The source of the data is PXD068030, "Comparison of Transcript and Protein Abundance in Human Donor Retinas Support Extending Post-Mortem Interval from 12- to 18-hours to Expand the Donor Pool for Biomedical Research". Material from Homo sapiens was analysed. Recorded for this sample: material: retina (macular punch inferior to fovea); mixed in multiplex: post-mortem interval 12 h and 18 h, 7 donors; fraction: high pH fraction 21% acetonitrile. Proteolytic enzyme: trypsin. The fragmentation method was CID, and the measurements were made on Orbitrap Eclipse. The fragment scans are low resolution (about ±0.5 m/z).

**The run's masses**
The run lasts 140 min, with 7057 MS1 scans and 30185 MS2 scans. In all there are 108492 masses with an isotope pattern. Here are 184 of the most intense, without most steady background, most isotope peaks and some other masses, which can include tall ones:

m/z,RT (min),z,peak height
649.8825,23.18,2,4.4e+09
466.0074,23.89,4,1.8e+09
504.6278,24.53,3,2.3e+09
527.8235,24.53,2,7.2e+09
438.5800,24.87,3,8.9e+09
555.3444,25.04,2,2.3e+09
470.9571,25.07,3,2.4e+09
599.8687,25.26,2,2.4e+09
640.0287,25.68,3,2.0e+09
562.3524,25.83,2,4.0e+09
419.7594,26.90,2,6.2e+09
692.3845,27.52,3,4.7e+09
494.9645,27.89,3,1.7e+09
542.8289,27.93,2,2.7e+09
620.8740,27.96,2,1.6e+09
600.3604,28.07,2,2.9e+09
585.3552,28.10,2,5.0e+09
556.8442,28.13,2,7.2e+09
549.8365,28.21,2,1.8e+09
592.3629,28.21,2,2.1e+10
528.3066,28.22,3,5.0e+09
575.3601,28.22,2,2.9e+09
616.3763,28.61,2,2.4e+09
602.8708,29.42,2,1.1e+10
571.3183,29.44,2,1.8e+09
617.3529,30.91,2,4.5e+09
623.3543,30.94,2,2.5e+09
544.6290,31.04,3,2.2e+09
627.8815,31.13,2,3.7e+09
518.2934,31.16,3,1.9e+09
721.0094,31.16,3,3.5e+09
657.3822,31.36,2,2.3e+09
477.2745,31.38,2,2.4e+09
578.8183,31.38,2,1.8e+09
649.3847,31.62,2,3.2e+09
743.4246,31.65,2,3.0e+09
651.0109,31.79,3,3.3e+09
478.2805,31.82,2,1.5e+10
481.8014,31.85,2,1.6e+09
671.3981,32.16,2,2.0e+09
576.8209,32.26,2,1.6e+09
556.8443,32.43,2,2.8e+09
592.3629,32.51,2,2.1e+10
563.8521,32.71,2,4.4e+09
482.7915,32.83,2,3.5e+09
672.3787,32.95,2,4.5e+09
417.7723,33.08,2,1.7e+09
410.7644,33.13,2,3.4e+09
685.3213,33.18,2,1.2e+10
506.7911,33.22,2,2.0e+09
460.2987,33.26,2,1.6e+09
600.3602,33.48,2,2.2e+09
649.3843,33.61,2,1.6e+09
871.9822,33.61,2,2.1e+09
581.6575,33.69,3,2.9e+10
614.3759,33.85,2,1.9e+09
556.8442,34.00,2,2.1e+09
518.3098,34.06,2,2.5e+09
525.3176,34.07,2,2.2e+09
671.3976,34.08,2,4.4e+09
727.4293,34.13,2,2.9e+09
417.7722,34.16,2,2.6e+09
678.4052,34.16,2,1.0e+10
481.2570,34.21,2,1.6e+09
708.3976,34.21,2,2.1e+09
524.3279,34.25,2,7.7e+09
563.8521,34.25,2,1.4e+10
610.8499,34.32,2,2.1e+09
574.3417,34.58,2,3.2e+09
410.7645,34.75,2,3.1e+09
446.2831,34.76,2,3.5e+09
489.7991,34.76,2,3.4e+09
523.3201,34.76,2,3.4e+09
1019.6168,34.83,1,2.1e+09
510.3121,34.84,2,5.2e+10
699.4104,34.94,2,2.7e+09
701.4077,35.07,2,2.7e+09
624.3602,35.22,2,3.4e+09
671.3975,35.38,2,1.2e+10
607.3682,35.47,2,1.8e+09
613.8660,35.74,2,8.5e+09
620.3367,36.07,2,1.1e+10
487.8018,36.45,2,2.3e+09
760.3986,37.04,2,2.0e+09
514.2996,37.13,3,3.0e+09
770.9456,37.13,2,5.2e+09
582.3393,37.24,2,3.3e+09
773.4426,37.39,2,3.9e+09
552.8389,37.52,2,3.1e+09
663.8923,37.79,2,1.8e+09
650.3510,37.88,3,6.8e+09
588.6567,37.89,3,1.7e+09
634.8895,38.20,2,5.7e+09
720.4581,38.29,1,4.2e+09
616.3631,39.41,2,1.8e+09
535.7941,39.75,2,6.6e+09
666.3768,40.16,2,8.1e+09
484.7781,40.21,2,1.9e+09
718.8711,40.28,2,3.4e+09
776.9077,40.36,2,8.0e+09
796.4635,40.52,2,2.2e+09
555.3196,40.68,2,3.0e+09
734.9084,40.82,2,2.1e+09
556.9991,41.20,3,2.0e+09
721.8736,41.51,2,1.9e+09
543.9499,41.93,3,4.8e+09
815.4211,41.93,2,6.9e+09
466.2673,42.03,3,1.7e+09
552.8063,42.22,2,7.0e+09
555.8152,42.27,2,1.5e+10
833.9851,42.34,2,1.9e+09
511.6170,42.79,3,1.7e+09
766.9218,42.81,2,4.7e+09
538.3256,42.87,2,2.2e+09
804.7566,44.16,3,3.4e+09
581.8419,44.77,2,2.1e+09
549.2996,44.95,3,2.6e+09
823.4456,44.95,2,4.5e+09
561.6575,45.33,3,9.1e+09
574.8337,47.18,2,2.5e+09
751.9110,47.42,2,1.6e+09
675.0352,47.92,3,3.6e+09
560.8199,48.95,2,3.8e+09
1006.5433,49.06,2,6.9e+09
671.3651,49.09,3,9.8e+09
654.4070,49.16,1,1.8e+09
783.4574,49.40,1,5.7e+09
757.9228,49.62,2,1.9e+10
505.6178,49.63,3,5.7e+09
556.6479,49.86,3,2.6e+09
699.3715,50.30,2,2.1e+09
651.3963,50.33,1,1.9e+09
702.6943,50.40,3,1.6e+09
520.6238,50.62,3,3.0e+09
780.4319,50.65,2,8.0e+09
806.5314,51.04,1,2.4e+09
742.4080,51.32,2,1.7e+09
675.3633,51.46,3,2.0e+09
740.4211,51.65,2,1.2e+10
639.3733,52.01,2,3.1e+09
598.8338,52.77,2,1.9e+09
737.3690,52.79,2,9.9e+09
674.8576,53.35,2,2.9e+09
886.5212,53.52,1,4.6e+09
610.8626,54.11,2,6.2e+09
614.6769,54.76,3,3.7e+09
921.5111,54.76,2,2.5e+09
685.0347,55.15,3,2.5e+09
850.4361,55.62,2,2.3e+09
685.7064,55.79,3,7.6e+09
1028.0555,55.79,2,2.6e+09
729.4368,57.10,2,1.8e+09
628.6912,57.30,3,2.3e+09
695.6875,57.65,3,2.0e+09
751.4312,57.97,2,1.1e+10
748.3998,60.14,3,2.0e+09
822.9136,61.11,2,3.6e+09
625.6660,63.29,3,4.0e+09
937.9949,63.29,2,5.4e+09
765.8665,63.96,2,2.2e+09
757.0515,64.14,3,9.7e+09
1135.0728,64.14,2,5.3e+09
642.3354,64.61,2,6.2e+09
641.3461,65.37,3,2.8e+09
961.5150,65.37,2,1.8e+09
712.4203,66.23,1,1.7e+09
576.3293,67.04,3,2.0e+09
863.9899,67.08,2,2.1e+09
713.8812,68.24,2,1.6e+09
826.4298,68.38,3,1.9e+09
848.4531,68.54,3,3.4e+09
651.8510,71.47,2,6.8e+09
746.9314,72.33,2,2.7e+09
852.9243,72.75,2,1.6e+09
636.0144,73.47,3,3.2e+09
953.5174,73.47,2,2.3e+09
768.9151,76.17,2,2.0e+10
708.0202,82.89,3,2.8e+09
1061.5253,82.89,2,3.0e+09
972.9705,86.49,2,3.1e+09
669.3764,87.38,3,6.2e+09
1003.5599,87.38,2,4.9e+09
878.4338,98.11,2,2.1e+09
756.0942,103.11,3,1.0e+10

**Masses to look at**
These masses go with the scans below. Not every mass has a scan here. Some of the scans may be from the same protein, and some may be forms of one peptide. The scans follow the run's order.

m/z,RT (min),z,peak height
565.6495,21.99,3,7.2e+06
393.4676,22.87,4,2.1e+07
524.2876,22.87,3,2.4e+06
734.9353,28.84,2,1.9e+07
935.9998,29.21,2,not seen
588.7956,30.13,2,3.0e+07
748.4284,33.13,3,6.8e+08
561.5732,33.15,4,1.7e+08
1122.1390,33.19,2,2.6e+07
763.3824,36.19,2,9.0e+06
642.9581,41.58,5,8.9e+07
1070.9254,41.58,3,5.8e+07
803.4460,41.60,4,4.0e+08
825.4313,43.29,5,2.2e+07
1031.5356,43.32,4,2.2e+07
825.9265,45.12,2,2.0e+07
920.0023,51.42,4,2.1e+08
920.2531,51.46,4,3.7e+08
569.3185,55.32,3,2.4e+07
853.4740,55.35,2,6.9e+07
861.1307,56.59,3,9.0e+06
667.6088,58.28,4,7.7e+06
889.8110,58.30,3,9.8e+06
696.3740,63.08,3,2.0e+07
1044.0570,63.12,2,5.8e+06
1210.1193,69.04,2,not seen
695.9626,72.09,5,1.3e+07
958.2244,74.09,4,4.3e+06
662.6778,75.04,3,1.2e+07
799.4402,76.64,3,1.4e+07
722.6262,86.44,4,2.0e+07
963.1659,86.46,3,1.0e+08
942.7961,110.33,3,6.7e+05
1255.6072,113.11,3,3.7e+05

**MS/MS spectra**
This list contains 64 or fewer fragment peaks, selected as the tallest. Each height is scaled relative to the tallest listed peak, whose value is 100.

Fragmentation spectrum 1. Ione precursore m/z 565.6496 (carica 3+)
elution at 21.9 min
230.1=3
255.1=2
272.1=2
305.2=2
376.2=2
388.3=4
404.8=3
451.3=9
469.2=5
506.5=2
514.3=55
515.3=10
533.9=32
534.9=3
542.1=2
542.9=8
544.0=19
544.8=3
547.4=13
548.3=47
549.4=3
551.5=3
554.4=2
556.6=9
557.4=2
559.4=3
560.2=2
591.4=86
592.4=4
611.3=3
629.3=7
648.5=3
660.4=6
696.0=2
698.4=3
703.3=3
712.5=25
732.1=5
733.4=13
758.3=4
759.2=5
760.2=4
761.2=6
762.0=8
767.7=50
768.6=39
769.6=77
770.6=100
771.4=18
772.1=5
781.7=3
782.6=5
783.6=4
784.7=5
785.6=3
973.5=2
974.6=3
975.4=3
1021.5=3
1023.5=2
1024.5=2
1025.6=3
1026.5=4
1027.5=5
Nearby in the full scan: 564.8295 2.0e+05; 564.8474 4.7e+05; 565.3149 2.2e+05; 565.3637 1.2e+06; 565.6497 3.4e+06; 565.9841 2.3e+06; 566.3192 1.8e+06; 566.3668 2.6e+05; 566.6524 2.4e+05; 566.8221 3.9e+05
Fragment matches:
  272.1 y2
  514.3 y5
  629.3 y6
  758.3 y7
  660.4 y9 2+
  376.2 b1
  533.9 b4 2+
  591.4 b5 2+
  648.5 b7 2+
  712.5 b8 2+
  515.3 y5 iso1
Suggested sequence: [TMTpro]-AK[TMTpro]EEN[Deamidated]GGQPR
How sure: near certain, 99%
Source protein: Metabotropic glycine receptor (GPR158, Q5T848)

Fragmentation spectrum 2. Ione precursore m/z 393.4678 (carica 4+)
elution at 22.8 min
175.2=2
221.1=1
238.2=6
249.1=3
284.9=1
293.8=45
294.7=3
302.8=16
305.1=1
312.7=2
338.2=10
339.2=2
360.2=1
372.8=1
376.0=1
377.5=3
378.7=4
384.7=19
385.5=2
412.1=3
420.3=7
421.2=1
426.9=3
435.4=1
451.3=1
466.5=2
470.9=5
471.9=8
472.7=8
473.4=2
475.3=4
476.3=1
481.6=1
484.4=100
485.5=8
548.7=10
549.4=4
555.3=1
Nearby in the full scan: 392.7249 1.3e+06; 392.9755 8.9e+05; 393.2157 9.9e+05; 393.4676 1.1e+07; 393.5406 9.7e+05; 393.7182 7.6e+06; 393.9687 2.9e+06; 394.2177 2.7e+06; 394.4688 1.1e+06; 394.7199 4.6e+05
Fragment matches:
  175.2 y1
  338.2 y2
  475.3 y3
  238.2 y3 2+
  302.8 y4 2+
  384.7 y6 3+
  420.3 b1
  426.9 b2 2+
  484.4 b3 2+
  548.7 b4 2+
  293.8 y4-H2O 2+
  421.2 b1 iso1
  476.3 y3 iso1
Suggested sequence: [TMTpro]-DK[TMTpro]DEHYR
How sure: near certain, 99%
Source protein: Uncharacterized protein C6orf136 (C6orf136, Q5SQH8)

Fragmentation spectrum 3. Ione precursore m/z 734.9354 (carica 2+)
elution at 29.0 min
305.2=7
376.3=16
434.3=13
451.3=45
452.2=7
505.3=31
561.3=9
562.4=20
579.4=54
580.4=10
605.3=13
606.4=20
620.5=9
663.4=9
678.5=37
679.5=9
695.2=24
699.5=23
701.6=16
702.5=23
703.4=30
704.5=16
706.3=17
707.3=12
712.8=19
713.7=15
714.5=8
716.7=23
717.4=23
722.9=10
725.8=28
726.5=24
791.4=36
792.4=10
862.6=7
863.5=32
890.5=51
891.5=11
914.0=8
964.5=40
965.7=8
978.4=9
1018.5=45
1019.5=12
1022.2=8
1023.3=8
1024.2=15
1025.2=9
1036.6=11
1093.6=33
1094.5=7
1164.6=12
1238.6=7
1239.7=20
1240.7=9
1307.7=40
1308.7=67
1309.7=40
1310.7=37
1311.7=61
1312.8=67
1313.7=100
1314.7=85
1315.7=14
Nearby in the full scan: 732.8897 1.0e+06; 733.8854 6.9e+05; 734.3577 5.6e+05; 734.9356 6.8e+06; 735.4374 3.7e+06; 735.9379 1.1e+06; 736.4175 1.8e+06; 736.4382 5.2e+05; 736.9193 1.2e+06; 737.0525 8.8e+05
Fragment matches:
  451.3 y1
  579.4 y3
  678.5 y4
  1036.6 y8
  605.3 b3
  791.4 b5
  890.5 b6
  1018.5 b8
  434.3 y1-NH3
  561.3 y3-H2O
  562.4 y3-NH3
  862.6 a6
  725.8 p-H2O 2+
  452.2 y1 iso1
  580.4 y3 iso1
  679.5 y4 iso1
  792.4 b5 iso1
  891.5 b6 iso1
  1019.5 b8 iso1
Suggested sequence: [TMTpro]-QATGEVAGK[TMTpro]
How sure: very likely, 95%
Source protein: FERM and PDZ domain-containing protein 3 (FRMPD3, Q5JV73)

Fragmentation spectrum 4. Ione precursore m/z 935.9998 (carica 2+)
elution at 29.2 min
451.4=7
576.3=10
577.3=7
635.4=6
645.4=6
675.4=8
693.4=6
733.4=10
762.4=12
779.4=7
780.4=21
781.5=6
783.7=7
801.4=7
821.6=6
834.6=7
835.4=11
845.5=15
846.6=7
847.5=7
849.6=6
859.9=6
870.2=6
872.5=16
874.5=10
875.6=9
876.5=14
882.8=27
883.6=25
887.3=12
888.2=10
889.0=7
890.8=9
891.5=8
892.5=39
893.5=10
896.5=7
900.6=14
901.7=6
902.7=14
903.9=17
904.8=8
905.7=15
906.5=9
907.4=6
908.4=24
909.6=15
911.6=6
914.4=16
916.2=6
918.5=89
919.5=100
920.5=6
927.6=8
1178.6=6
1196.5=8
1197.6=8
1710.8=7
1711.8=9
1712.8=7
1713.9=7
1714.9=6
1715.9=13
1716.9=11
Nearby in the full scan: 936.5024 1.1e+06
Fragment matches:
  451.4 y1
  693.4 y3
  780.4 y4
  908.4 y5
  1196.5 y7
  576.3 b3
  675.4 b4
  835.4 b5
  762.4 y4-H2O
  781.5 y4 iso1
  909.6 y5 iso1
Suggested sequence: [TMTpro]-AAEVC[Carbamidomethyl]QQSNQK[TMTpro]
How sure: very likely, 90%
Source protein: Metabotropic glycine receptor (GPR158, Q5T848)

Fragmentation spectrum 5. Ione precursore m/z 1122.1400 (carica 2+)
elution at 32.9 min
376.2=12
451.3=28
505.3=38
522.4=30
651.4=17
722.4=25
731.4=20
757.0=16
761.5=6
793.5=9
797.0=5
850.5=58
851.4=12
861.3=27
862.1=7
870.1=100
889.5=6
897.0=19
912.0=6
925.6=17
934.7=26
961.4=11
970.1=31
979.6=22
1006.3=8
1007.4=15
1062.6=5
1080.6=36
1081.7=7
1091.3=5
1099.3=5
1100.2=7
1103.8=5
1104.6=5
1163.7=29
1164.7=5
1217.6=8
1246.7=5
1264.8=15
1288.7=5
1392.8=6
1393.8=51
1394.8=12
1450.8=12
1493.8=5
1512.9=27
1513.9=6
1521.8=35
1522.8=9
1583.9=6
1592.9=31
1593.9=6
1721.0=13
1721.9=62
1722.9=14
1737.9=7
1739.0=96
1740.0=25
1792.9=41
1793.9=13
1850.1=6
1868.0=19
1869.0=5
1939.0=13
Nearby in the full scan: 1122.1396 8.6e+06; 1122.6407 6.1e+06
Fragment matches:
  451.3 y1
  522.4 y2
  651.4 y3
  722.4 y4
  793.5 y5
  850.5 y6
  979.6 y7
  1080.6 y8
  1512.9 y9
  757.0 y9 2+
  1739.0 y11
  870.1 y11 2+
  1868.0 y12
  934.7 y12 2+
  376.2 b1
  505.3 b2
  731.4 b4
  1163.7 b5
  1264.8 b6
  1393.8 b7
  1450.8 b8
  1521.8 b9
  761.5 b9 2+
  1592.9 b10
  797.0 b10 2+
  1721.9 b11
  1792.9 b12
  897.0 b12 2+
  1062.6 y8-H2O
  1721.0 y11-H2O
  1850.1 y12-H2O
  925.6 y12-H2O 2+
  1246.7 b6-H2O
  1493.8 a9
  851.4 y6 iso1
  1081.7 y8 iso1
  1164.7 b5 iso1
  1394.8 b7 iso1
  1513.9 y9 iso1
  1522.8 b9 iso1
  1593.9 b10 iso1
  1722.9 b11 iso1
  1740.0 y11 iso1
  1793.9 b12 iso1
  1869.0 y12 iso1
Suggested sequence: [TMTpro]-AEPEK[TMTpro]TEGAAEAK[TMTpro]
How sure: near certain, 99%
Source protein: Brain acid soluble protein 1 (BASP1, P80723)

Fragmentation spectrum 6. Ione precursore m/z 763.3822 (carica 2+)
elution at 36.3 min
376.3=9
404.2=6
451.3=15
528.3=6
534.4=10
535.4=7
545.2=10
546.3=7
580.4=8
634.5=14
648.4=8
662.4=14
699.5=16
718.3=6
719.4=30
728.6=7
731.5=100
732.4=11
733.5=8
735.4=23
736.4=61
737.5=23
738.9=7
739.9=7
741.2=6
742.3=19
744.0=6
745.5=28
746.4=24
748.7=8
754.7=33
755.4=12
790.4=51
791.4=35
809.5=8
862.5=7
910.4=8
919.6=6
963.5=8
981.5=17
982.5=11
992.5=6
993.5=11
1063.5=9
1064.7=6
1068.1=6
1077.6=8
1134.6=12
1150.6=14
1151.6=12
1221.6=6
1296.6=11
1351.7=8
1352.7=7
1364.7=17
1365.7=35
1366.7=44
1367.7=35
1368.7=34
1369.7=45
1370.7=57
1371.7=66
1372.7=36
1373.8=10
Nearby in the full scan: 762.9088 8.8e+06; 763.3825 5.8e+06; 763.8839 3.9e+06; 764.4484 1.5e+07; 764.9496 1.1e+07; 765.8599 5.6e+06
Fragment matches:
  545.2 y4
  790.4 y7
  992.5 y9
  1063.5 y10
  1150.6 y11
  376.3 b1
  534.4 b3
  736.4 b5
  910.4 b7
  981.5 b8
  1351.7 b11
  528.3 y4-NH3
  718.3 b5-H2O
  963.5 b8-H2O
  754.7 p-H2O 2+
  737.5 b5 iso1
  982.5 b8 iso1
  1064.7 y10 iso1
  1151.6 y11 iso1
  1352.7 b11 iso1
Suggested sequence: [TMTpro]-ASASDSSAPWSR
How sure: near certain, 99%
Source protein: Metabotropic glycine receptor (GPR158, Q5T848)

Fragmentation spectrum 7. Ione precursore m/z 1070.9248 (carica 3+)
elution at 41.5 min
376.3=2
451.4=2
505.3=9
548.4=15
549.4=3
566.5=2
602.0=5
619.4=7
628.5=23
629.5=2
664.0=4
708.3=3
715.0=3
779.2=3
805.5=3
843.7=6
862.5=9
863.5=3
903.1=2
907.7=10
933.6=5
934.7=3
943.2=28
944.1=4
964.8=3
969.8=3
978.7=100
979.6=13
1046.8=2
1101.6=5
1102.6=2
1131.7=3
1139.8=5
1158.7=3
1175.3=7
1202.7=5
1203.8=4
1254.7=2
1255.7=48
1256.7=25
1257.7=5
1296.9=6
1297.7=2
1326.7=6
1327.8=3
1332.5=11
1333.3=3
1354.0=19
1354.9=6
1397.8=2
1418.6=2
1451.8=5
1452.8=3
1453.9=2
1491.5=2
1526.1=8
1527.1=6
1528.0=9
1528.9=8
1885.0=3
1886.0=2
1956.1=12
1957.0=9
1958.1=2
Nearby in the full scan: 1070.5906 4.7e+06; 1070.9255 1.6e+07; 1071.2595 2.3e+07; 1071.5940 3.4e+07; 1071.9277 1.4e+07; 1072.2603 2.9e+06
Fragment matches:
  451.4 y1
  548.4 y2
  619.4 y3
  805.5 y5
  862.5 y6
  933.6 y7
  1101.6 y9
  1158.7 y10
  1255.7 y11
  628.5 y11 2+
  1326.7 y12
  664.0 y12 2+
  1397.8 y13
  1354.0 y22 2+
  376.3 b1
  505.3 b2
  1131.7 b5
  566.5 b5 2+
  1202.7 b6
  602.0 b6 2+
  715.0 b8 2+
  779.2 b9 2+
  907.7 b11 2+
  1885.0 b12
  943.2 b12 2+
  1956.1 b13
  978.7 b13 2+
  1139.8 b17 2+
  1175.3 b18 2+
  1332.5 b22 2+
  549.4 y2 iso1
  863.5 y6 iso1
  934.7 y7 iso1
  1102.6 y9 iso1
  1327.8 y12 iso1
  1886.0 b12 iso1
  1957.0 b13 iso1
Suggested sequence: [TMTpro]-AEPPK[TMTpro]APEQEQAAPGPAAGGEAPK[TMTpro]
How sure: near certain, 99%
Source protein: Brain acid soluble protein 1 (BASP1, P80723)

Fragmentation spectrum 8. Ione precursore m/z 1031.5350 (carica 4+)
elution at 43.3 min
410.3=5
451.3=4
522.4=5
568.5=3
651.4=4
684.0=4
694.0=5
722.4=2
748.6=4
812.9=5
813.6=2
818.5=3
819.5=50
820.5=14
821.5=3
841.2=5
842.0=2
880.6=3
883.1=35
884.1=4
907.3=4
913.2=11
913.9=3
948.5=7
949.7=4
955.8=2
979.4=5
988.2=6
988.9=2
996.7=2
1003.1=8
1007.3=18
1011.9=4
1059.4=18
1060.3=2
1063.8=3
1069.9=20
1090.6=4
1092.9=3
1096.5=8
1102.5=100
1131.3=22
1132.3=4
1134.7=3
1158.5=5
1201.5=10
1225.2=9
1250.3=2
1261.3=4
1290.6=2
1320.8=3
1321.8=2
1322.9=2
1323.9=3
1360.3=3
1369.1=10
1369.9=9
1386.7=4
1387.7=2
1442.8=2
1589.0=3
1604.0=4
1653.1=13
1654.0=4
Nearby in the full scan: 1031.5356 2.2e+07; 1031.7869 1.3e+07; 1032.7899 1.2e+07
Fragment matches:
  451.3 y1
  522.4 y2
  651.4 y3
  722.4 y4
  819.5 y5
  410.3 y5 2+
  948.5 y6
  1090.6 y8
  1386.7 y11
  694.0 y11 2+
  1131.3 y16 2+
  1250.3 y18 2+
  684.0 b8 2+
  812.9 b10 2+
  1261.3 b15 2+
  1059.4 b22 3+
  1653.1 b23 2+
  1102.5 b23 3+
  1225.2 b27 3+
  883.1 b12-H3PO4 2+
  1604.0 b23-H3PO4 2+
  1069.9 b23-H3PO4 3+
  913.2 b17 3+ or b18-H3PO4 3+
  1201.5 b26 3+ or y18-H3PO4 2+
  1369.1 b17 2+ or b18-H3PO4 2+
  1007.3 p-H3PO4 4+
  820.5 y5 iso1
  949.7 y6 iso1
  1387.7 y11 iso1
Suggested sequence: [TMTpro]-K[TMTpro]AEGAATEEEGT[Phospho]PK[TMTpro]ESEPQAAAEPAEAK[TMTpro]
How sure: very likely, 85%
Alternatives: [TMTpro]-K[TMTpro]AEGAATEEEGTPK[TMTpro]ES[Phospho]EPQAAAEPAEAK[TMTpro] [long shot, 10%]
Source protein: Brain acid soluble protein 1 (BASP1, P80723)

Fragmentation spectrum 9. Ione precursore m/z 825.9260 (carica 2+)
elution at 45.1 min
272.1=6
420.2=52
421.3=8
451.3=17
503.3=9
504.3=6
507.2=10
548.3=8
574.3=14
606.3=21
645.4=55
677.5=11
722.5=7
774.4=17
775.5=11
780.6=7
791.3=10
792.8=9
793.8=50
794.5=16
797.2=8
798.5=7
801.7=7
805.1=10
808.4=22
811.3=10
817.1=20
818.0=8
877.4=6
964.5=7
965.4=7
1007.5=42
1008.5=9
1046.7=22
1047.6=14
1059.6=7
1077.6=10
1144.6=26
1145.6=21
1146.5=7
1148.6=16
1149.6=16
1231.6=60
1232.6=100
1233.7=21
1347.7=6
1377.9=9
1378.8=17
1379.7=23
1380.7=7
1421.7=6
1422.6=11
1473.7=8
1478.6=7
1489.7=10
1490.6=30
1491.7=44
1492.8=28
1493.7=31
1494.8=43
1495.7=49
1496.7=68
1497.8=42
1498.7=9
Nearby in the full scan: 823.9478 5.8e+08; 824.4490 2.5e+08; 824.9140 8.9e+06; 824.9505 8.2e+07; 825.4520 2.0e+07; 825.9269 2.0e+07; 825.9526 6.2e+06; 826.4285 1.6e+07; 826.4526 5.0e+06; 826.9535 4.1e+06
Fragment matches:
  503.3 y5
  574.3 y6
  774.4 y8
  1144.6 y11
  1231.6 y12
  420.2 b1
  507.2 b2
  877.4 b5
  964.5 b6
  1077.6 b7
  1148.6 b8
  1059.6 b7-H2O
  817.1 p-H2O 2+
  421.3 b1 iso1
  1145.6 y11 iso1
Suggested sequence: [TMTpro]-DSPC[Carbamidomethyl]LSIAGPSSR
How sure: near certain, 99%
Source protein: BTB/POZ domain-containing protein 8 (BTBD8, Q5XKL5)

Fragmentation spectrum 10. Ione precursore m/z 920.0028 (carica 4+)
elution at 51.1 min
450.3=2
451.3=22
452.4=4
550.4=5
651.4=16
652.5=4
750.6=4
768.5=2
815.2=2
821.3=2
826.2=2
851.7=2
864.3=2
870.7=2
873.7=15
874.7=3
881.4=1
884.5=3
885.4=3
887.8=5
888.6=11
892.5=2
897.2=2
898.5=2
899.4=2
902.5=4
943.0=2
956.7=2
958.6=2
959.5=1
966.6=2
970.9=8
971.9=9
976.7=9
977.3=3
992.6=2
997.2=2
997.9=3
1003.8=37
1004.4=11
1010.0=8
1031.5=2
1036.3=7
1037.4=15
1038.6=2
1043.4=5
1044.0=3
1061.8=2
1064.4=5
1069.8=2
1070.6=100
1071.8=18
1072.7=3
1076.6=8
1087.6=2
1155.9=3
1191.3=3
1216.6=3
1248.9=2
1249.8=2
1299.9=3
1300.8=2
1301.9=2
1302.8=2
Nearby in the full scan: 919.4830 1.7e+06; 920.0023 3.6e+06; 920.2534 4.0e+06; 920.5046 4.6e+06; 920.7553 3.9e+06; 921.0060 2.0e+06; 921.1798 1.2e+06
Fragment matches:
  451.3 y1
  550.4 y2
  651.4 y3
  750.6 y4
  851.7 y5
  1216.6 b10
  873.7 b12 2+
  971.9 b14 2+
  1036.3 b15 2+
  1155.9 b18 2+
  1191.3 b19 2+
  1248.9 b20 2+
  1076.6 y7-H2O
  1070.6 b9-NH3
  452.4 y1 iso1
  652.5 y3 iso1
Suggested sequence: [TMTpro]-AQGPAASAEEPK[TMTpro]PVEAPAAN[Deamidated]SDQTVTVK[TMTpro]
How sure: likely, 80%
Alternatives: [TMTpro]-AQGPAASAEEPK[TMTpro]PVEAPAANSDQ[Deamidated]TVTVK[TMTpro] [long shot, 5%]
Source protein: Brain acid soluble protein 1 (BASP1, P80723)

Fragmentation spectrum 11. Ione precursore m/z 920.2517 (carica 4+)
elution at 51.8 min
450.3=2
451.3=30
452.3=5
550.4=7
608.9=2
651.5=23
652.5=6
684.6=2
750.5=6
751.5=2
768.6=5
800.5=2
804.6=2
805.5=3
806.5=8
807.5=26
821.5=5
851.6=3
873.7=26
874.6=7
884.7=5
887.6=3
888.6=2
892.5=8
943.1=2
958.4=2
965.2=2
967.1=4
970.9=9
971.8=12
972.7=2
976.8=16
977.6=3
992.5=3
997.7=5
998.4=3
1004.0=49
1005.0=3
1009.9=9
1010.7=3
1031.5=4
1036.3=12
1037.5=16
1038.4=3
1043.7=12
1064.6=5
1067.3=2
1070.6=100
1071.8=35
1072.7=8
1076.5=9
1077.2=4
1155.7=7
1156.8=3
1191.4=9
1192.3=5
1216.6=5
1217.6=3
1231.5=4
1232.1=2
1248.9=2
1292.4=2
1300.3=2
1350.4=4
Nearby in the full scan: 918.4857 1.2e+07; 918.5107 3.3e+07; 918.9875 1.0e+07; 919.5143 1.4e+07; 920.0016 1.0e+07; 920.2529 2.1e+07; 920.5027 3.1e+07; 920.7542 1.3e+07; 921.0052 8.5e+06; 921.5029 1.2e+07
Fragment matches:
  451.3 y1
  550.4 y2
  651.5 y3
  750.5 y4
  851.6 y5
  768.6 y12 2+
  1231.5 y18 2+
  800.5 b6
  887.6 b7
  1216.6 b10
  873.7 b12 2+
  971.8 b14 2+
  1036.3 b15 2+
  1155.7 b18 2+
  1191.4 b19 2+
  1292.4 b21 2+
  1070.6 b9-NH3
  452.3 y1 iso1
  652.5 y3 iso1
  751.5 y4 iso1
  1217.6 b10 iso1
Suggested sequence: [TMTpro]-AQGPAASAEEPK[TMTpro]PVEAPAAN[Deamidated]SDQTVTVK[TMTpro] with an M+1 precursor
How sure: likely, 75%
Alternatives: [TMTpro]-AQGPAASAEEPK[TMTpro]PVEAPAANSDQ[Deamidated]TVTVK[TMTpro] with an M+1 precursor [long shot, 10%]; [TMTpro]-AQGPAASAEEPK[TMTpro]PVEAPAAN[Deamidated]SDQ[Deamidated]TVTVK[TMTpro] [long shot, 5%]
Source protein: Brain acid soluble protein 1 (BASP1, P80723)

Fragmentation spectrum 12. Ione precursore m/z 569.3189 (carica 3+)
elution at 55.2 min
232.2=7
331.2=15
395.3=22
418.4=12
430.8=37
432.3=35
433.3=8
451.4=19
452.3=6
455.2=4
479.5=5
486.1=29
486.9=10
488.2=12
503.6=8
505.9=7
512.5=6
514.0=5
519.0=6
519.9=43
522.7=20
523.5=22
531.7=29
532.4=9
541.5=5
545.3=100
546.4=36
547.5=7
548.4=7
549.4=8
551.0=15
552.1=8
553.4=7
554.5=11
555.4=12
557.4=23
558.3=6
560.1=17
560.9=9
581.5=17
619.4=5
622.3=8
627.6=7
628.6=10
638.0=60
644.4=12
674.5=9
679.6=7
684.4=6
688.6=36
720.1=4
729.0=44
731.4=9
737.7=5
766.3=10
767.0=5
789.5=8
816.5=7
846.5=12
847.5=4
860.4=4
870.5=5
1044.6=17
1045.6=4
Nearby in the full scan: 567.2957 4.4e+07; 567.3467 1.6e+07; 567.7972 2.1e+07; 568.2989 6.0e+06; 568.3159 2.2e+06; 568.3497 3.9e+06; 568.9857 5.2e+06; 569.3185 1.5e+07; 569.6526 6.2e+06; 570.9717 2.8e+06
Fragment matches:
  232.2 y2
  331.2 y3
  432.3 y4
  545.3 y5
  644.4 y6
  731.4 y7
  846.5 y8
  418.4 b1
  674.5 b3
  789.5 b4
  395.3 b4 2+
  860.4 b5
  430.8 b5 2+
  488.2 b6 2+
  531.7 b7 2+
  581.5 b8 2+
  638.0 b9 2+
  688.6 b10 2+
  766.3 b12 2+
  479.5 b6-H2O 2+
  1044.6 b7-H2O
  679.6 b10-H2O 2+
  729.0 b11-H2O 2+
  433.3 y4 iso1
  847.5 y8 iso1
Suggested sequence: [TMTpro]-IQQDADSVITVGR
How sure: near certain, 99%
Source protein: Golgi resident protein GCP60 (ACBD3, Q9H3P7)

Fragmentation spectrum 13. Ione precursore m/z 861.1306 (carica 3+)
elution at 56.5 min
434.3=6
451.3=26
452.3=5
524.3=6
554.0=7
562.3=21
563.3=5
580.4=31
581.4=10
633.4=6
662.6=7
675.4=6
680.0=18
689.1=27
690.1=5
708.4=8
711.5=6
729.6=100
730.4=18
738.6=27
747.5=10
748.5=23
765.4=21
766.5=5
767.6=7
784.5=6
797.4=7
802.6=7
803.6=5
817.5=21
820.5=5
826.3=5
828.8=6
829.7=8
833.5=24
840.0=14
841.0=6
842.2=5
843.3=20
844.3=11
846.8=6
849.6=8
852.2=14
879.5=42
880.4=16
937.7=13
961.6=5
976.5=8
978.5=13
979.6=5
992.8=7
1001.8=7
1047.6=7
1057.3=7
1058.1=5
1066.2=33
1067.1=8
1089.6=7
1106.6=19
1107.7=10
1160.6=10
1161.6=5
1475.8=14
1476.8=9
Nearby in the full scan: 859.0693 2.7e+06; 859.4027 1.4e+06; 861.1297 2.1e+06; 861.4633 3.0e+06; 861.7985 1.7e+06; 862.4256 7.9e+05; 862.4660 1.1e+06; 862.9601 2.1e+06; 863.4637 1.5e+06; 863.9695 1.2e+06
Fragment matches:
  451.3 y1
  580.4 y2
  708.4 y3
  765.4 y4
  879.5 y5
  978.5 y6
  1106.6 y7
  554.0 y7 2+
  711.5 y10 2+
  562.3 b2
  976.5 b6
  1047.6 b7
  1160.6 b8
  689.1 b10 2+
  1475.8 b11
  738.6 b11 2+
  802.6 b12 2+
  852.2 b13 2+
  937.7 b15 2+
  1066.2 b17 2+
  747.5 y4-H2O
  748.5 y4-NH3
  961.6 y6-NH3
  1089.6 y7-NH3
  680.0 b10-H2O 2+
  729.6 b11-H2O 2+
  452.3 y1 iso1
  581.4 y2 iso1
  766.5 y4 iso1
  880.4 y5 iso1
  979.6 y6 iso1
  1107.7 y7 iso1
  1161.6 b8 iso1
  1476.8 b11 iso1
Suggested sequence: [TMTpro]-EQPPGYAIDTVQVNGQEK[TMTpro]
How sure: near certain, 99%
Source protein: Mitochondrial Rho GTPase 2 (RHOT2, Q8IXI1)

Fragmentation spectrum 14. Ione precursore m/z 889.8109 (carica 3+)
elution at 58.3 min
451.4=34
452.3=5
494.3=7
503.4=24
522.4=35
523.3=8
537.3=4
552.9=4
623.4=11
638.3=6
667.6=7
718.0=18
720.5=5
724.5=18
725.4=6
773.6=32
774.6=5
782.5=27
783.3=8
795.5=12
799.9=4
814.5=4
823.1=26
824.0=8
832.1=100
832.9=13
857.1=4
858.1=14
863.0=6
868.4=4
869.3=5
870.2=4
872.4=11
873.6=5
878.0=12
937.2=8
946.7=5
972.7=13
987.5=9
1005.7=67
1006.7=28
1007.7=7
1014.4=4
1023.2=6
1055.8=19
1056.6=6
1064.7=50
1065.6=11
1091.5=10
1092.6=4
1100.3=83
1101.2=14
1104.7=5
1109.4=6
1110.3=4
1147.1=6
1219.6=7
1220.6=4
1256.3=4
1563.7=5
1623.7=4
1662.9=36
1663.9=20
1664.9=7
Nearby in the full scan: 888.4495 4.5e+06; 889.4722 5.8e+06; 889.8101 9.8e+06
Fragment matches:
  451.4 y1
  522.4 y2
  623.4 y3
  724.5 y4
  795.5 y5
  1005.7 y7
  503.4 y7 2+
  1104.7 y8
  552.9 y8 2+
  638.3 b3
  1091.5 b7
  1219.6 b8
  667.6 b9 2+
  718.0 b10 2+
  1563.7 b11
  782.5 b11 2+
  1662.9 b12
  832.1 b12 2+
  937.2 b14 2+
  972.7 b15 2+
  1023.2 b16 2+
  773.6 b11-H2O 2+
  823.1 b12-H2O 2+
  1064.7 b17-H2O 2+
  1100.3 b18-H2O 2+
  452.3 y1 iso1
  725.4 y4 iso1
  1006.7 y7 iso1
  1092.6 b7 iso1
  1220.6 b8 iso1
  1663.9 b12 iso1
Suggested sequence: [TMTpro]-AM[Oxidation]DPQDLQNTEVPIATTAK[TMTpro]
How sure: near certain, 99%
Source protein: Rab3 GTPase-activating protein non-catalytic subunit (RAB3GAP2, Q9H2M9)

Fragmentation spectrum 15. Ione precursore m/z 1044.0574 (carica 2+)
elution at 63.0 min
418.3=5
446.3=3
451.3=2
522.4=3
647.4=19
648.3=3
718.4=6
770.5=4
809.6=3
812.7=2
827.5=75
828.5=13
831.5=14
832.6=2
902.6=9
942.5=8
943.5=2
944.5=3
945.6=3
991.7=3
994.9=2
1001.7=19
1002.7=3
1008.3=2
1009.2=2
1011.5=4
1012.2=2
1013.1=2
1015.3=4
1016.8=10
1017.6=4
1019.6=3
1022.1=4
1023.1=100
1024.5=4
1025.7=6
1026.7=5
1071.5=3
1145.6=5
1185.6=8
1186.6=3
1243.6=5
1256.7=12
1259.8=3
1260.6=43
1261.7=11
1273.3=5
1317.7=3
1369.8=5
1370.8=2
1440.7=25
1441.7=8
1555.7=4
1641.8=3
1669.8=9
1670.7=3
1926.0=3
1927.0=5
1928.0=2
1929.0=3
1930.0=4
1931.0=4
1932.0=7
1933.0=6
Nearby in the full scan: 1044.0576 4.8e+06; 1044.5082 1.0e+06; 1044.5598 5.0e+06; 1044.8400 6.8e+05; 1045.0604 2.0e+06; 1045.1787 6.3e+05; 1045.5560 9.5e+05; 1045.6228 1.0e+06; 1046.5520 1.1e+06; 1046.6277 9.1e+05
Fragment matches:
  446.3 y4
  770.5 y7
  827.5 y8
  942.5 y9
  1071.5 y10
  1185.6 y11
  1256.7 y12
  1369.8 y13
  1440.7 y14
  1555.7 y15
  1669.8 y16
  418.3 b1
  647.4 b3
  718.4 b4
  831.5 b5
  902.6 b6
  1016.8 b7
  1145.6 b8
  1260.6 b9
  1317.7 b10
  1641.8 b13
  809.6 y8-H2O
  1243.6 b9-NH3
  648.3 b3 iso1
  828.5 y8 iso1
  832.6 b5 iso1
  943.5 y9 iso1
  1017.6 b7 iso1
  1186.6 y11 iso1
  1261.7 b9 iso1
  1370.8 y13 iso1
  1441.7 y14 iso1
  1670.7 y16 iso1
Suggested sequence: [TMTpro]-INDALANEDGPQVLTGR
How sure: near certain, 99%
Source protein: Membrane-associated phosphatidylinositol transfer protein 2 (PITPNM2, Q9BZ72)

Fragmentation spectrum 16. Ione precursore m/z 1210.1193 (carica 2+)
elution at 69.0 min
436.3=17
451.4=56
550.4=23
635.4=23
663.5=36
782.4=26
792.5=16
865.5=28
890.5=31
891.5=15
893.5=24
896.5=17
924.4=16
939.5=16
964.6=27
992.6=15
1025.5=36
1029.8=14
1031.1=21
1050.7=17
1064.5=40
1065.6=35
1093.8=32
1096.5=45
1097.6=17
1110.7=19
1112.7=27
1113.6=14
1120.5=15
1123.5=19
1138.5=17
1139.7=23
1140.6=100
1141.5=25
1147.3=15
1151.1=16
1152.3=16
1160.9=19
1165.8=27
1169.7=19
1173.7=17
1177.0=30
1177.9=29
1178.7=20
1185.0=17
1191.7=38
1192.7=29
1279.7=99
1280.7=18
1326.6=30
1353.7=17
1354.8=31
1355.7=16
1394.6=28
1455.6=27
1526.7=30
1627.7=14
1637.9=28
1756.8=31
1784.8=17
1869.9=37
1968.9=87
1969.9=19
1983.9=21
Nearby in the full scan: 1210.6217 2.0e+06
Fragment matches:
  451.4 y1
  550.4 y2
  663.5 y3
  792.5 y4
  893.5 y5
  964.6 y6
  1093.8 y7
  1279.7 y9
  1394.6 y10
  1637.9 y12
  1784.8 y13
  1983.9 y15
  992.6 y15 2+
  436.3 b1
  635.4 b3
  782.4 b4
  896.5 b5
  1025.5 b6
  1140.6 b7
  1326.6 b9
  1455.6 b10
  1526.7 b11
  1627.7 b12
  1756.8 b13
  1869.9 b14
  1968.9 b15
  1123.5 b7-NH3
  1141.5 b7 iso1
  1280.7 y9 iso1
  1969.9 b15 iso1
Suggested sequence: [TMTpro]-MAQFNEDGEEATELVK[TMTpro]
How sure: near certain, 99%
Source protein: Membrane-associated phosphatidylinositol transfer protein 2 (PITPNM2, Q9BZ72)

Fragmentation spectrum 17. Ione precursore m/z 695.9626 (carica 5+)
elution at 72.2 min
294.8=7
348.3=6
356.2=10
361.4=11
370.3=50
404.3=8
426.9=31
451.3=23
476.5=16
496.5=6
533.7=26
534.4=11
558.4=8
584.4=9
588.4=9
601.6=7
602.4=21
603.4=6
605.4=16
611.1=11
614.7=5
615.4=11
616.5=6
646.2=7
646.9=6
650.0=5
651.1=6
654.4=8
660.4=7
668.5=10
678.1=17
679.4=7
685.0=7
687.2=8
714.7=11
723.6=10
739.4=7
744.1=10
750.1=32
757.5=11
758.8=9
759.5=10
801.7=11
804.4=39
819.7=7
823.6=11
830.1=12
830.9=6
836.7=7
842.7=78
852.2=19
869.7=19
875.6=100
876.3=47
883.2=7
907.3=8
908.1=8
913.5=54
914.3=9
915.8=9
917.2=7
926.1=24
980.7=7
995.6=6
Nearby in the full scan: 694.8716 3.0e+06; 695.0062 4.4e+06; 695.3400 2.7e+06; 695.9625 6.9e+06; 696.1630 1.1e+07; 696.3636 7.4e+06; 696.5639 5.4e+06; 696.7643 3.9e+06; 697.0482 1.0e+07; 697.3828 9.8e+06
Fragment matches:
  451.3 y1
  588.4 y2
  294.8 y2 2+
  830.1 y4
  558.4 y6 2+
  614.7 y7 2+
  679.4 y8 2+
  915.8 y12 2+
  611.1 y12 3+
  980.7 y13 2+
  804.4 y17 3+
  842.7 y18 3+
  875.6 y19 3+
  913.5 y20 3+
  404.3 b1
  602.4 b3
  739.4 b4
  370.3 b4 2+
  426.9 b5 2+
  476.5 b6 2+
  533.7 b7 2+
  615.4 b8 2+
  758.8 b11 2+
  823.6 b12 2+
  995.6 b15 2+
  852.2 b5 or y11 2+
  603.4 b3 iso1
Suggested sequence: [TMTpro]-VPTHIVDYSEAEQTDEELREEIHK[TMTpro]
How sure: near certain, 99%
Source protein: Mitochondrial Rho GTPase 2 (RHOT2, Q8IXI1)

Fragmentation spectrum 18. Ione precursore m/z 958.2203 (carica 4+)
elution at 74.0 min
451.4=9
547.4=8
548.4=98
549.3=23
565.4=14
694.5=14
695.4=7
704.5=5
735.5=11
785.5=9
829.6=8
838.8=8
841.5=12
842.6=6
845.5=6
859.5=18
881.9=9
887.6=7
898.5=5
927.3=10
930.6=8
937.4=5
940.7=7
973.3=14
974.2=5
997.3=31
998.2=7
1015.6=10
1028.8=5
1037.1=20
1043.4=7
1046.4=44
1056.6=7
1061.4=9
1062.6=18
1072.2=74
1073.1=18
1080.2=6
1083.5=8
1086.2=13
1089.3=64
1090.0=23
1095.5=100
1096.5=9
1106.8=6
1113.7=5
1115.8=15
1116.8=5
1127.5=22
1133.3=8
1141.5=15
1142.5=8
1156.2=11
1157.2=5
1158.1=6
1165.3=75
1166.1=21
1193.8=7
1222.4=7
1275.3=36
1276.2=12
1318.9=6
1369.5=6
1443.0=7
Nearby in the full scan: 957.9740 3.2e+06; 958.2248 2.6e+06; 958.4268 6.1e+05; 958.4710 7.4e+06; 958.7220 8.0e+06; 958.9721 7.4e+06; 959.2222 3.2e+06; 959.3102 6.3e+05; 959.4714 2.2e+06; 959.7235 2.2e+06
Fragment matches:
  451.4 y1
  565.4 y2
  694.5 y3
  841.5 y4
  898.5 b5
  887.6 b13 2+
  973.3 b15 2+
  1158.1 b19 2+
  1222.4 b20 2+
  881.9 b22 3+
  997.3 b25 3+
  1046.4 b26 3+
  1089.3 b27 3+
  1127.5 b28 3+
  547.4 y2-H2O
  548.4 y2-NH3
  549.3 y2-NH3 iso1
  695.4 y3 iso1
  842.6 y4 iso1
Suggested sequence: [TMTpro]-HIDIDPNN[Deamidated]AHILDGNAADLQAEC[Carbamidomethyl]DAFENK[TMTpro]
How sure: toss-up, 40%
Alternatives: [TMTpro]-HIDIDPN[Deamidated]NAHILDGNAADLQAEC[Carbamidomethyl]DAFENK[TMTpro] [long shot, 30%]; [TMTpro]-HIDIDPNNAHILDGN[Deamidated]AADLQAEC[Carbamidomethyl]DAFENK[TMTpro] [long shot, 10%]; another sequence or form [long shot, 20%]
Source protein: Glucosamine-6-phosphate deaminase 2 (GNPDA2, Q8TDQ7)

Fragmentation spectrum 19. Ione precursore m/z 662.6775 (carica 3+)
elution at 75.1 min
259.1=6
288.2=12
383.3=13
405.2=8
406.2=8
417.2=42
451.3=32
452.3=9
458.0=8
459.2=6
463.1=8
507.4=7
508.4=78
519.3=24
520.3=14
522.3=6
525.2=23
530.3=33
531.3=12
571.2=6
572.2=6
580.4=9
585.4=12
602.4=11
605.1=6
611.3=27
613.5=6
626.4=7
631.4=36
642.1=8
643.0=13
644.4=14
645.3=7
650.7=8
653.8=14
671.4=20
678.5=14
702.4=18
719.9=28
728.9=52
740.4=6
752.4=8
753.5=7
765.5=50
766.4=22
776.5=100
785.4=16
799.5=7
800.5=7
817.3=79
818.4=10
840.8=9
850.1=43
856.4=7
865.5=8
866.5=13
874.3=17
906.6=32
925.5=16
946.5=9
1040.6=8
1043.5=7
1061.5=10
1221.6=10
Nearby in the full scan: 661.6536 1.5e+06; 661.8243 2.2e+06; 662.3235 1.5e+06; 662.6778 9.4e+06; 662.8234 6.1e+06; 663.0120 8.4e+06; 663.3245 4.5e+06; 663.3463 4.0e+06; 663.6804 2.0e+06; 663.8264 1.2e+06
Fragment matches:
  288.2 y2
  417.2 y3
  530.3 y4
  631.4 y5
  702.4 y6
  817.3 y7
  946.5 y8
  1061.5 y9
  1221.6 y10
  611.3 y10 2+
  406.2 b1
  519.3 b2
  765.5 b4
  383.3 b4 2+
  925.5 b5
  1040.6 b6
  585.4 b7 2+
  643.0 b8 2+
  678.5 b9 2+
  728.9 b10 2+
  785.4 b11 2+
  850.1 b12 2+
  906.6 b13 2+
  613.5 y5-H2O
  799.5 y7-H2O
  1043.5 y9-H2O
  522.3 y9-H2O 2+
  602.4 y10-H2O 2+
  719.9 b10-H2O 2+
  776.5 b11-H2O 2+
  766.4 b4 iso1
  818.4 y7 iso1
Suggested sequence: [TMTpro]-TIFVC[Carbamidomethyl]DEDATLELR
How sure: near certain, 99%
Source protein: Glucosamine-6-phosphate deaminase 2 (GNPDA2, Q8TDQ7)

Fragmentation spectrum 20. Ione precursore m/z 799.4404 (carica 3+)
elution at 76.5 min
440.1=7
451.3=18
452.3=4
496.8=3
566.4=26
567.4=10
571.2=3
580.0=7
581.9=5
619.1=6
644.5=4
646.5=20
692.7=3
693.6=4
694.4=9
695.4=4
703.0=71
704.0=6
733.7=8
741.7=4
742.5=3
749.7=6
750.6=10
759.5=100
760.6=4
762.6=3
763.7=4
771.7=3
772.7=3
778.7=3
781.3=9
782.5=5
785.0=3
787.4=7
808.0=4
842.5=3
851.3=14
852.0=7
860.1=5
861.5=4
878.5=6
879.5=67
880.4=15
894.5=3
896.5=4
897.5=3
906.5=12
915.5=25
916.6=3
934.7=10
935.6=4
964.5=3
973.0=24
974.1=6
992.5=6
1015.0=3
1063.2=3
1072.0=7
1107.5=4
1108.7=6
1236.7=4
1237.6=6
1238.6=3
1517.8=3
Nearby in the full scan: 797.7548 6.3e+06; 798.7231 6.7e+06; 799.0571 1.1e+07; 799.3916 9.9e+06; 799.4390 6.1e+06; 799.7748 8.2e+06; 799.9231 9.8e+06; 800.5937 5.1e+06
Fragment matches:
  451.3 y1
  566.4 y2
  879.5 y5
  992.5 y6
  762.6 b4
  581.9 b8 2+
  646.5 b9 2+
  703.0 b10 2+
  1517.8 b11
  759.5 b11 2+
  808.0 b12 2+
  861.5 y5-H2O
  973.0 y15-H2O 2+
  750.6 b11-H2O 2+
  452.3 y1 iso1
  567.4 y2 iso1
  880.4 y5 iso1
Suggested sequence: [TMTpro]-ESQISAEIELLPTN[Deamidated]DK[TMTpro]
How sure: very likely, 85%
Alternatives: another sequence or form [long shot, 15%]
Source protein: AP-2 complex subunit mu (AP2M1, Q96CW1)

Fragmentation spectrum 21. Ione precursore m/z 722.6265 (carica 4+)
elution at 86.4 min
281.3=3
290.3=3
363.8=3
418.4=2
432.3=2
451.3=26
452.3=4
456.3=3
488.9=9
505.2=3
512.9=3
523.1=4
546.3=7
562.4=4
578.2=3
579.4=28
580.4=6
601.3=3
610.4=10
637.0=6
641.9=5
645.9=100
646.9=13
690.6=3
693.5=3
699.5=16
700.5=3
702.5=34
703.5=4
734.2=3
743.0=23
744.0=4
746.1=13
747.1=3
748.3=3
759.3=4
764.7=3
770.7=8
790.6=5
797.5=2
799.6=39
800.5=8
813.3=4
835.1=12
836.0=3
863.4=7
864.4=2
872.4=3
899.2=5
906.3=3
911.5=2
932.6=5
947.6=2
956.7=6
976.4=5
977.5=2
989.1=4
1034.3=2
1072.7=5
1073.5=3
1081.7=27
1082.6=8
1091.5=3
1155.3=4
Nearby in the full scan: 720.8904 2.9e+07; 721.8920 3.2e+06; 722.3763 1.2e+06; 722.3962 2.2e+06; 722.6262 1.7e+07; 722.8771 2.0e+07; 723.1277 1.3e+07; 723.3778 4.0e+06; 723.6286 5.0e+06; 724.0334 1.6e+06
Fragment matches:
  451.3 y1
  579.4 y2
  797.5 y4
  911.5 y5
  699.5 y9 2+
  743.0 y10 2+
  799.6 y11 2+
  835.1 y12 2+
  956.7 y14 2+
  418.4 b1
  505.2 b2
  748.3 b4
  863.4 b5
  976.4 b6
  488.9 b6 2+
  1091.5 b7
  610.4 b8 2+
  645.9 b9 2+
  702.5 b10 2+
  746.1 b11 2+
  1081.7 b17 2+
  562.4 y2-NH3
  452.3 y1 iso1
  580.4 y2 iso1
  864.4 b5 iso1
  977.5 b6 iso1
Suggested sequence: [TMTpro]-LSDQDLDQALSDEELNAFQK[TMTpro]
How sure: near certain, 99%
Source protein: Mitochondrial Rho GTPase 2 (RHOT2, Q8IXI1)

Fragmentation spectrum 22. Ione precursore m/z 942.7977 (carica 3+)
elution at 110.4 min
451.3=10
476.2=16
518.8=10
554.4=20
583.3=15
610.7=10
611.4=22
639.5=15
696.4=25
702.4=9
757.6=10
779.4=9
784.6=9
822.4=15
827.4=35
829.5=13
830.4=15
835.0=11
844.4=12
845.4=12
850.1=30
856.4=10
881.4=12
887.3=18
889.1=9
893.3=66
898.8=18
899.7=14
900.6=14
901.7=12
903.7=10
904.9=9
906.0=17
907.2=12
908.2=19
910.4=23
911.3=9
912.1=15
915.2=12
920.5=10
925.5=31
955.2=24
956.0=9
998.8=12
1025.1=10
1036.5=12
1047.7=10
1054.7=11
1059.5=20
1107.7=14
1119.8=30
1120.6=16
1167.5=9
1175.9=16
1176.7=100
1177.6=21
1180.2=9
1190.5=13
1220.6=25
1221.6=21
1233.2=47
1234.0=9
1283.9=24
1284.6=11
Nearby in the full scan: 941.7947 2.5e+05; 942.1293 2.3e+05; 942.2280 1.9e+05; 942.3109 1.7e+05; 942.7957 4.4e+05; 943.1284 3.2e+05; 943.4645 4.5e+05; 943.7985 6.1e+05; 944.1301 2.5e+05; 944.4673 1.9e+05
Fragment matches:
  476.2 y4
  702.4 y6
  1036.5 b6
  1107.7 b7
  1220.6 b8
  955.2 b14 2+
  1119.8 b17 2+
  1221.6 b8 iso1
Suggested sequence: [TMTpro]-LC[Carbamidomethyl]EVTEAIGDC[Carbamidomethyl]ENLSELILTEN
How sure: very likely, 90%
Source protein: Protein scribble homolog (SCRIB, Q14160)

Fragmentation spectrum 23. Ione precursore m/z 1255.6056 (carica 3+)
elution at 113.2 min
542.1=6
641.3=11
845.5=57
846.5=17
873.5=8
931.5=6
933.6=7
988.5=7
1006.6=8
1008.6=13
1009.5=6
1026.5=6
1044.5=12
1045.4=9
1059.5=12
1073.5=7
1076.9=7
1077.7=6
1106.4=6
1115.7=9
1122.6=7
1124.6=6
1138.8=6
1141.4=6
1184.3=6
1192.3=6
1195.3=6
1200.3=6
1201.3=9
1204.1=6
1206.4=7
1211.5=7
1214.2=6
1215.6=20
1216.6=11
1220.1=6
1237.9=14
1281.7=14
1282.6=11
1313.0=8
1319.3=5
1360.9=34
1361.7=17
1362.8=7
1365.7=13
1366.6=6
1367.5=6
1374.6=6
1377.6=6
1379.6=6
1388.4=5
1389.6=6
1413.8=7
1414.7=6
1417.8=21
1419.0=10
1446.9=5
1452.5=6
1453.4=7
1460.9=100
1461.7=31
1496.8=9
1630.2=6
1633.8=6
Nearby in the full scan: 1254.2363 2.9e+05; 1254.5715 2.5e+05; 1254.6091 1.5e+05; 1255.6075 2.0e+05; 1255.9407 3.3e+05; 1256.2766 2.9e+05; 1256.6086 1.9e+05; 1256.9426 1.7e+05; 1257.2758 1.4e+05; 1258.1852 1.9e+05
Fragment matches:
  845.5 y7
  1008.6 y8
  1122.6 y9
  1365.7 y11
  873.5 b5
  988.5 b6
  1059.5 b7
  1215.6 b9
  1633.8 b12
  933.6 b14 2+
  1460.9 b22 2+
  1630.2 b25 2+
  846.5 y7 iso1
  1009.5 y8 iso1
  1216.6 b9 iso1
  1366.6 y11 iso1
Suggested sequence: [TMTpro]-VLNEIDAGVC[Carbamidomethyl]EEMTYEEIQDNYPLEFALR
How sure: very likely, 90%
Source protein: 6-phosphofructo-2-kinase/fructose-2,6-bisphosphatase 4 (PFKFB4, Q16877)

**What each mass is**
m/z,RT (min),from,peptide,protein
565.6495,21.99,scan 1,[TMTpro]-AK[TMTpro]EEN[Deamidated]GGQPR,GPR158
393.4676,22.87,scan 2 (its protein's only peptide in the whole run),[TMTpro]-DK[TMTpro]DEHYR,C6orf136 (rests on one peptide)
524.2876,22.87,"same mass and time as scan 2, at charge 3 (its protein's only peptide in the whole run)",[TMTpro]-DK[TMTpro]DEHYR,C6orf136 (rests on one peptide)
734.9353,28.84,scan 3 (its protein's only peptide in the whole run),[TMTpro]-QATGEVAGK[TMTpro],FRMPD3 (rests on one peptide)
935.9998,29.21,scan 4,[TMTpro]-AAEVC[Carbamidomethyl]QQSNQK[TMTpro],GPR158
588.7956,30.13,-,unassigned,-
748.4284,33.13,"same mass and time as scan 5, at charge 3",[TMTpro]-AEPEK[TMTpro]TEGAAEAK[TMTpro],BASP1
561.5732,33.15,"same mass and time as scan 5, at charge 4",[TMTpro]-AEPEK[TMTpro]TEGAAEAK[TMTpro],BASP1
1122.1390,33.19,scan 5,[TMTpro]-AEPEK[TMTpro]TEGAAEAK[TMTpro],BASP1
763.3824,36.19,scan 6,[TMTpro]-ASASDSSAPWSR,GPR158
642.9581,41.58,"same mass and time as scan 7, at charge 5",[TMTpro]-AEPPK[TMTpro]APEQEQAAPGPAAGGEAPK[TMTpro],BASP1
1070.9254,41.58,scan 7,[TMTpro]-AEPPK[TMTpro]APEQEQAAPGPAAGGEAPK[TMTpro],BASP1
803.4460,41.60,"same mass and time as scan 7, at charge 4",[TMTpro]-AEPPK[TMTpro]APEQEQAAPGPAAGGEAPK[TMTpro],BASP1
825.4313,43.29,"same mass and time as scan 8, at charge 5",[TMTpro]-K[TMTpro]AEGAATEEEGT[Phospho]PK[TMTpro]ESEPQAAAEPAEAK[TMTpro] (site uncertain),BASP1
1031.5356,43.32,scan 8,[TMTpro]-K[TMTpro]AEGAATEEEGT[Phospho]PK[TMTpro]ESEPQAAAEPAEAK[TMTpro] (site uncertain),BASP1
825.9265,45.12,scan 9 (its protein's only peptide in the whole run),[TMTpro]-DSPC[Carbamidomethyl]LSIAGPSSR,BTBD8 (rests on one peptide)
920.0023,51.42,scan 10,[TMTpro]-AQGPAASAEEPK[TMTpro]PVEAPAAN[Deamidated]SDQTVTVK[TMTpro] (site uncertain),BASP1
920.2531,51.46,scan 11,[TMTpro]-AQGPAASAEEPK[TMTpro]PVEAPAAN[Deamidated]SDQTVTVK[TMTpro] with an M+1 precursor (uncertain),BASP1
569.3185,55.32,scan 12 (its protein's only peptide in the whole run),[TMTpro]-IQQDADSVITVGR,ACBD3 (rests on one peptide)
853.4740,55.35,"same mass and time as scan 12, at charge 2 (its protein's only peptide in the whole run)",[TMTpro]-IQQDADSVITVGR,ACBD3 (rests on one peptide)
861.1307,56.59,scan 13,[TMTpro]-EQPPGYAIDTVQVNGQEK[TMTpro],RHOT2
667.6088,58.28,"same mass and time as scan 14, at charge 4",[TMTpro]-AM[Oxidation]DPQDLQNTEVPIATTAK[TMTpro],RAB3GAP2
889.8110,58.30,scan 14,[TMTpro]-AM[Oxidation]DPQDLQNTEVPIATTAK[TMTpro],RAB3GAP2
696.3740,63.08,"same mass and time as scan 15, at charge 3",[TMTpro]-INDALANEDGPQVLTGR,PITPNM2
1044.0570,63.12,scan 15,[TMTpro]-INDALANEDGPQVLTGR,PITPNM2
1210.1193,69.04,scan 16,[TMTpro]-MAQFNEDGEEATELVK[TMTpro],PITPNM2
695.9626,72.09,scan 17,[TMTpro]-VPTHIVDYSEAEQTDEELREEIHK[TMTpro],RHOT2
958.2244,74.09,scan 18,[TMTpro]-HIDIDPNN[Deamidated]AHILDGNAADLQAEC[Carbamidomethyl]DAFENK[TMTpro] (site uncertain),GNPDA2
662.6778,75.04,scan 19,[TMTpro]-TIFVC[Carbamidomethyl]DEDATLELR,GNPDA2
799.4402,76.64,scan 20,[TMTpro]-ESQISAEIELLPTN[Deamidated]DK[TMTpro],AP2M1
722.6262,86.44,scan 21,[TMTpro]-LSDQDLDQALSDEELNAFQK[TMTpro],RHOT2
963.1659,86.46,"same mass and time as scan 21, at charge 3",[TMTpro]-LSDQDLDQALSDEELNAFQK[TMTpro],RHOT2
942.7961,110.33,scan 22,[TMTpro]-LC[Carbamidomethyl]EVTEAIGDC[Carbamidomethyl]ENLSELILTEN,SCRIB
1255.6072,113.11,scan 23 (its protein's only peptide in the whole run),[TMTpro]-VLNEIDAGVC[Carbamidomethyl]EEMTYEEIQDNYPLEFALR,PFKFB4 (rests on one peptide)

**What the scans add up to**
- Scans 1, 4 and 6: 3 peptides of Metabotropic glycine receptor (GPR158, Q5T848). These scans cover residues 52-63, 1054-1064 and 1099-1108 of its 1215 residues.
- Scans 5, 7, 8, 10 and 11: 4 peptides of Brain acid soluble protein 1 (BASP1, P80723). These scans cover residues 25-52, 85-121 and 199-226 of its 227 residues.
- Scans 13, 17 and 21: 3 peptides of Mitochondrial Rho GTPase 2 (RHOT2, Q8IXI1). These scans cover residues 51-74, 195-214 and 448-465 of its 618 residues.
- Scans 15 and 16: 2 peptides of Membrane-associated phosphatidylinositol transfer protein 2 (PITPNM2, Q9BZ72). These scans cover residues 257-272 and 1007-1023 of its 1349 residues.
- Scans 18 and 19: 2 peptides of Glucosamine-6-phosphate deaminase 2 (GNPDA2, Q8TDQ7). These scans cover residues 96-124 and 235-248 of its 276 residues.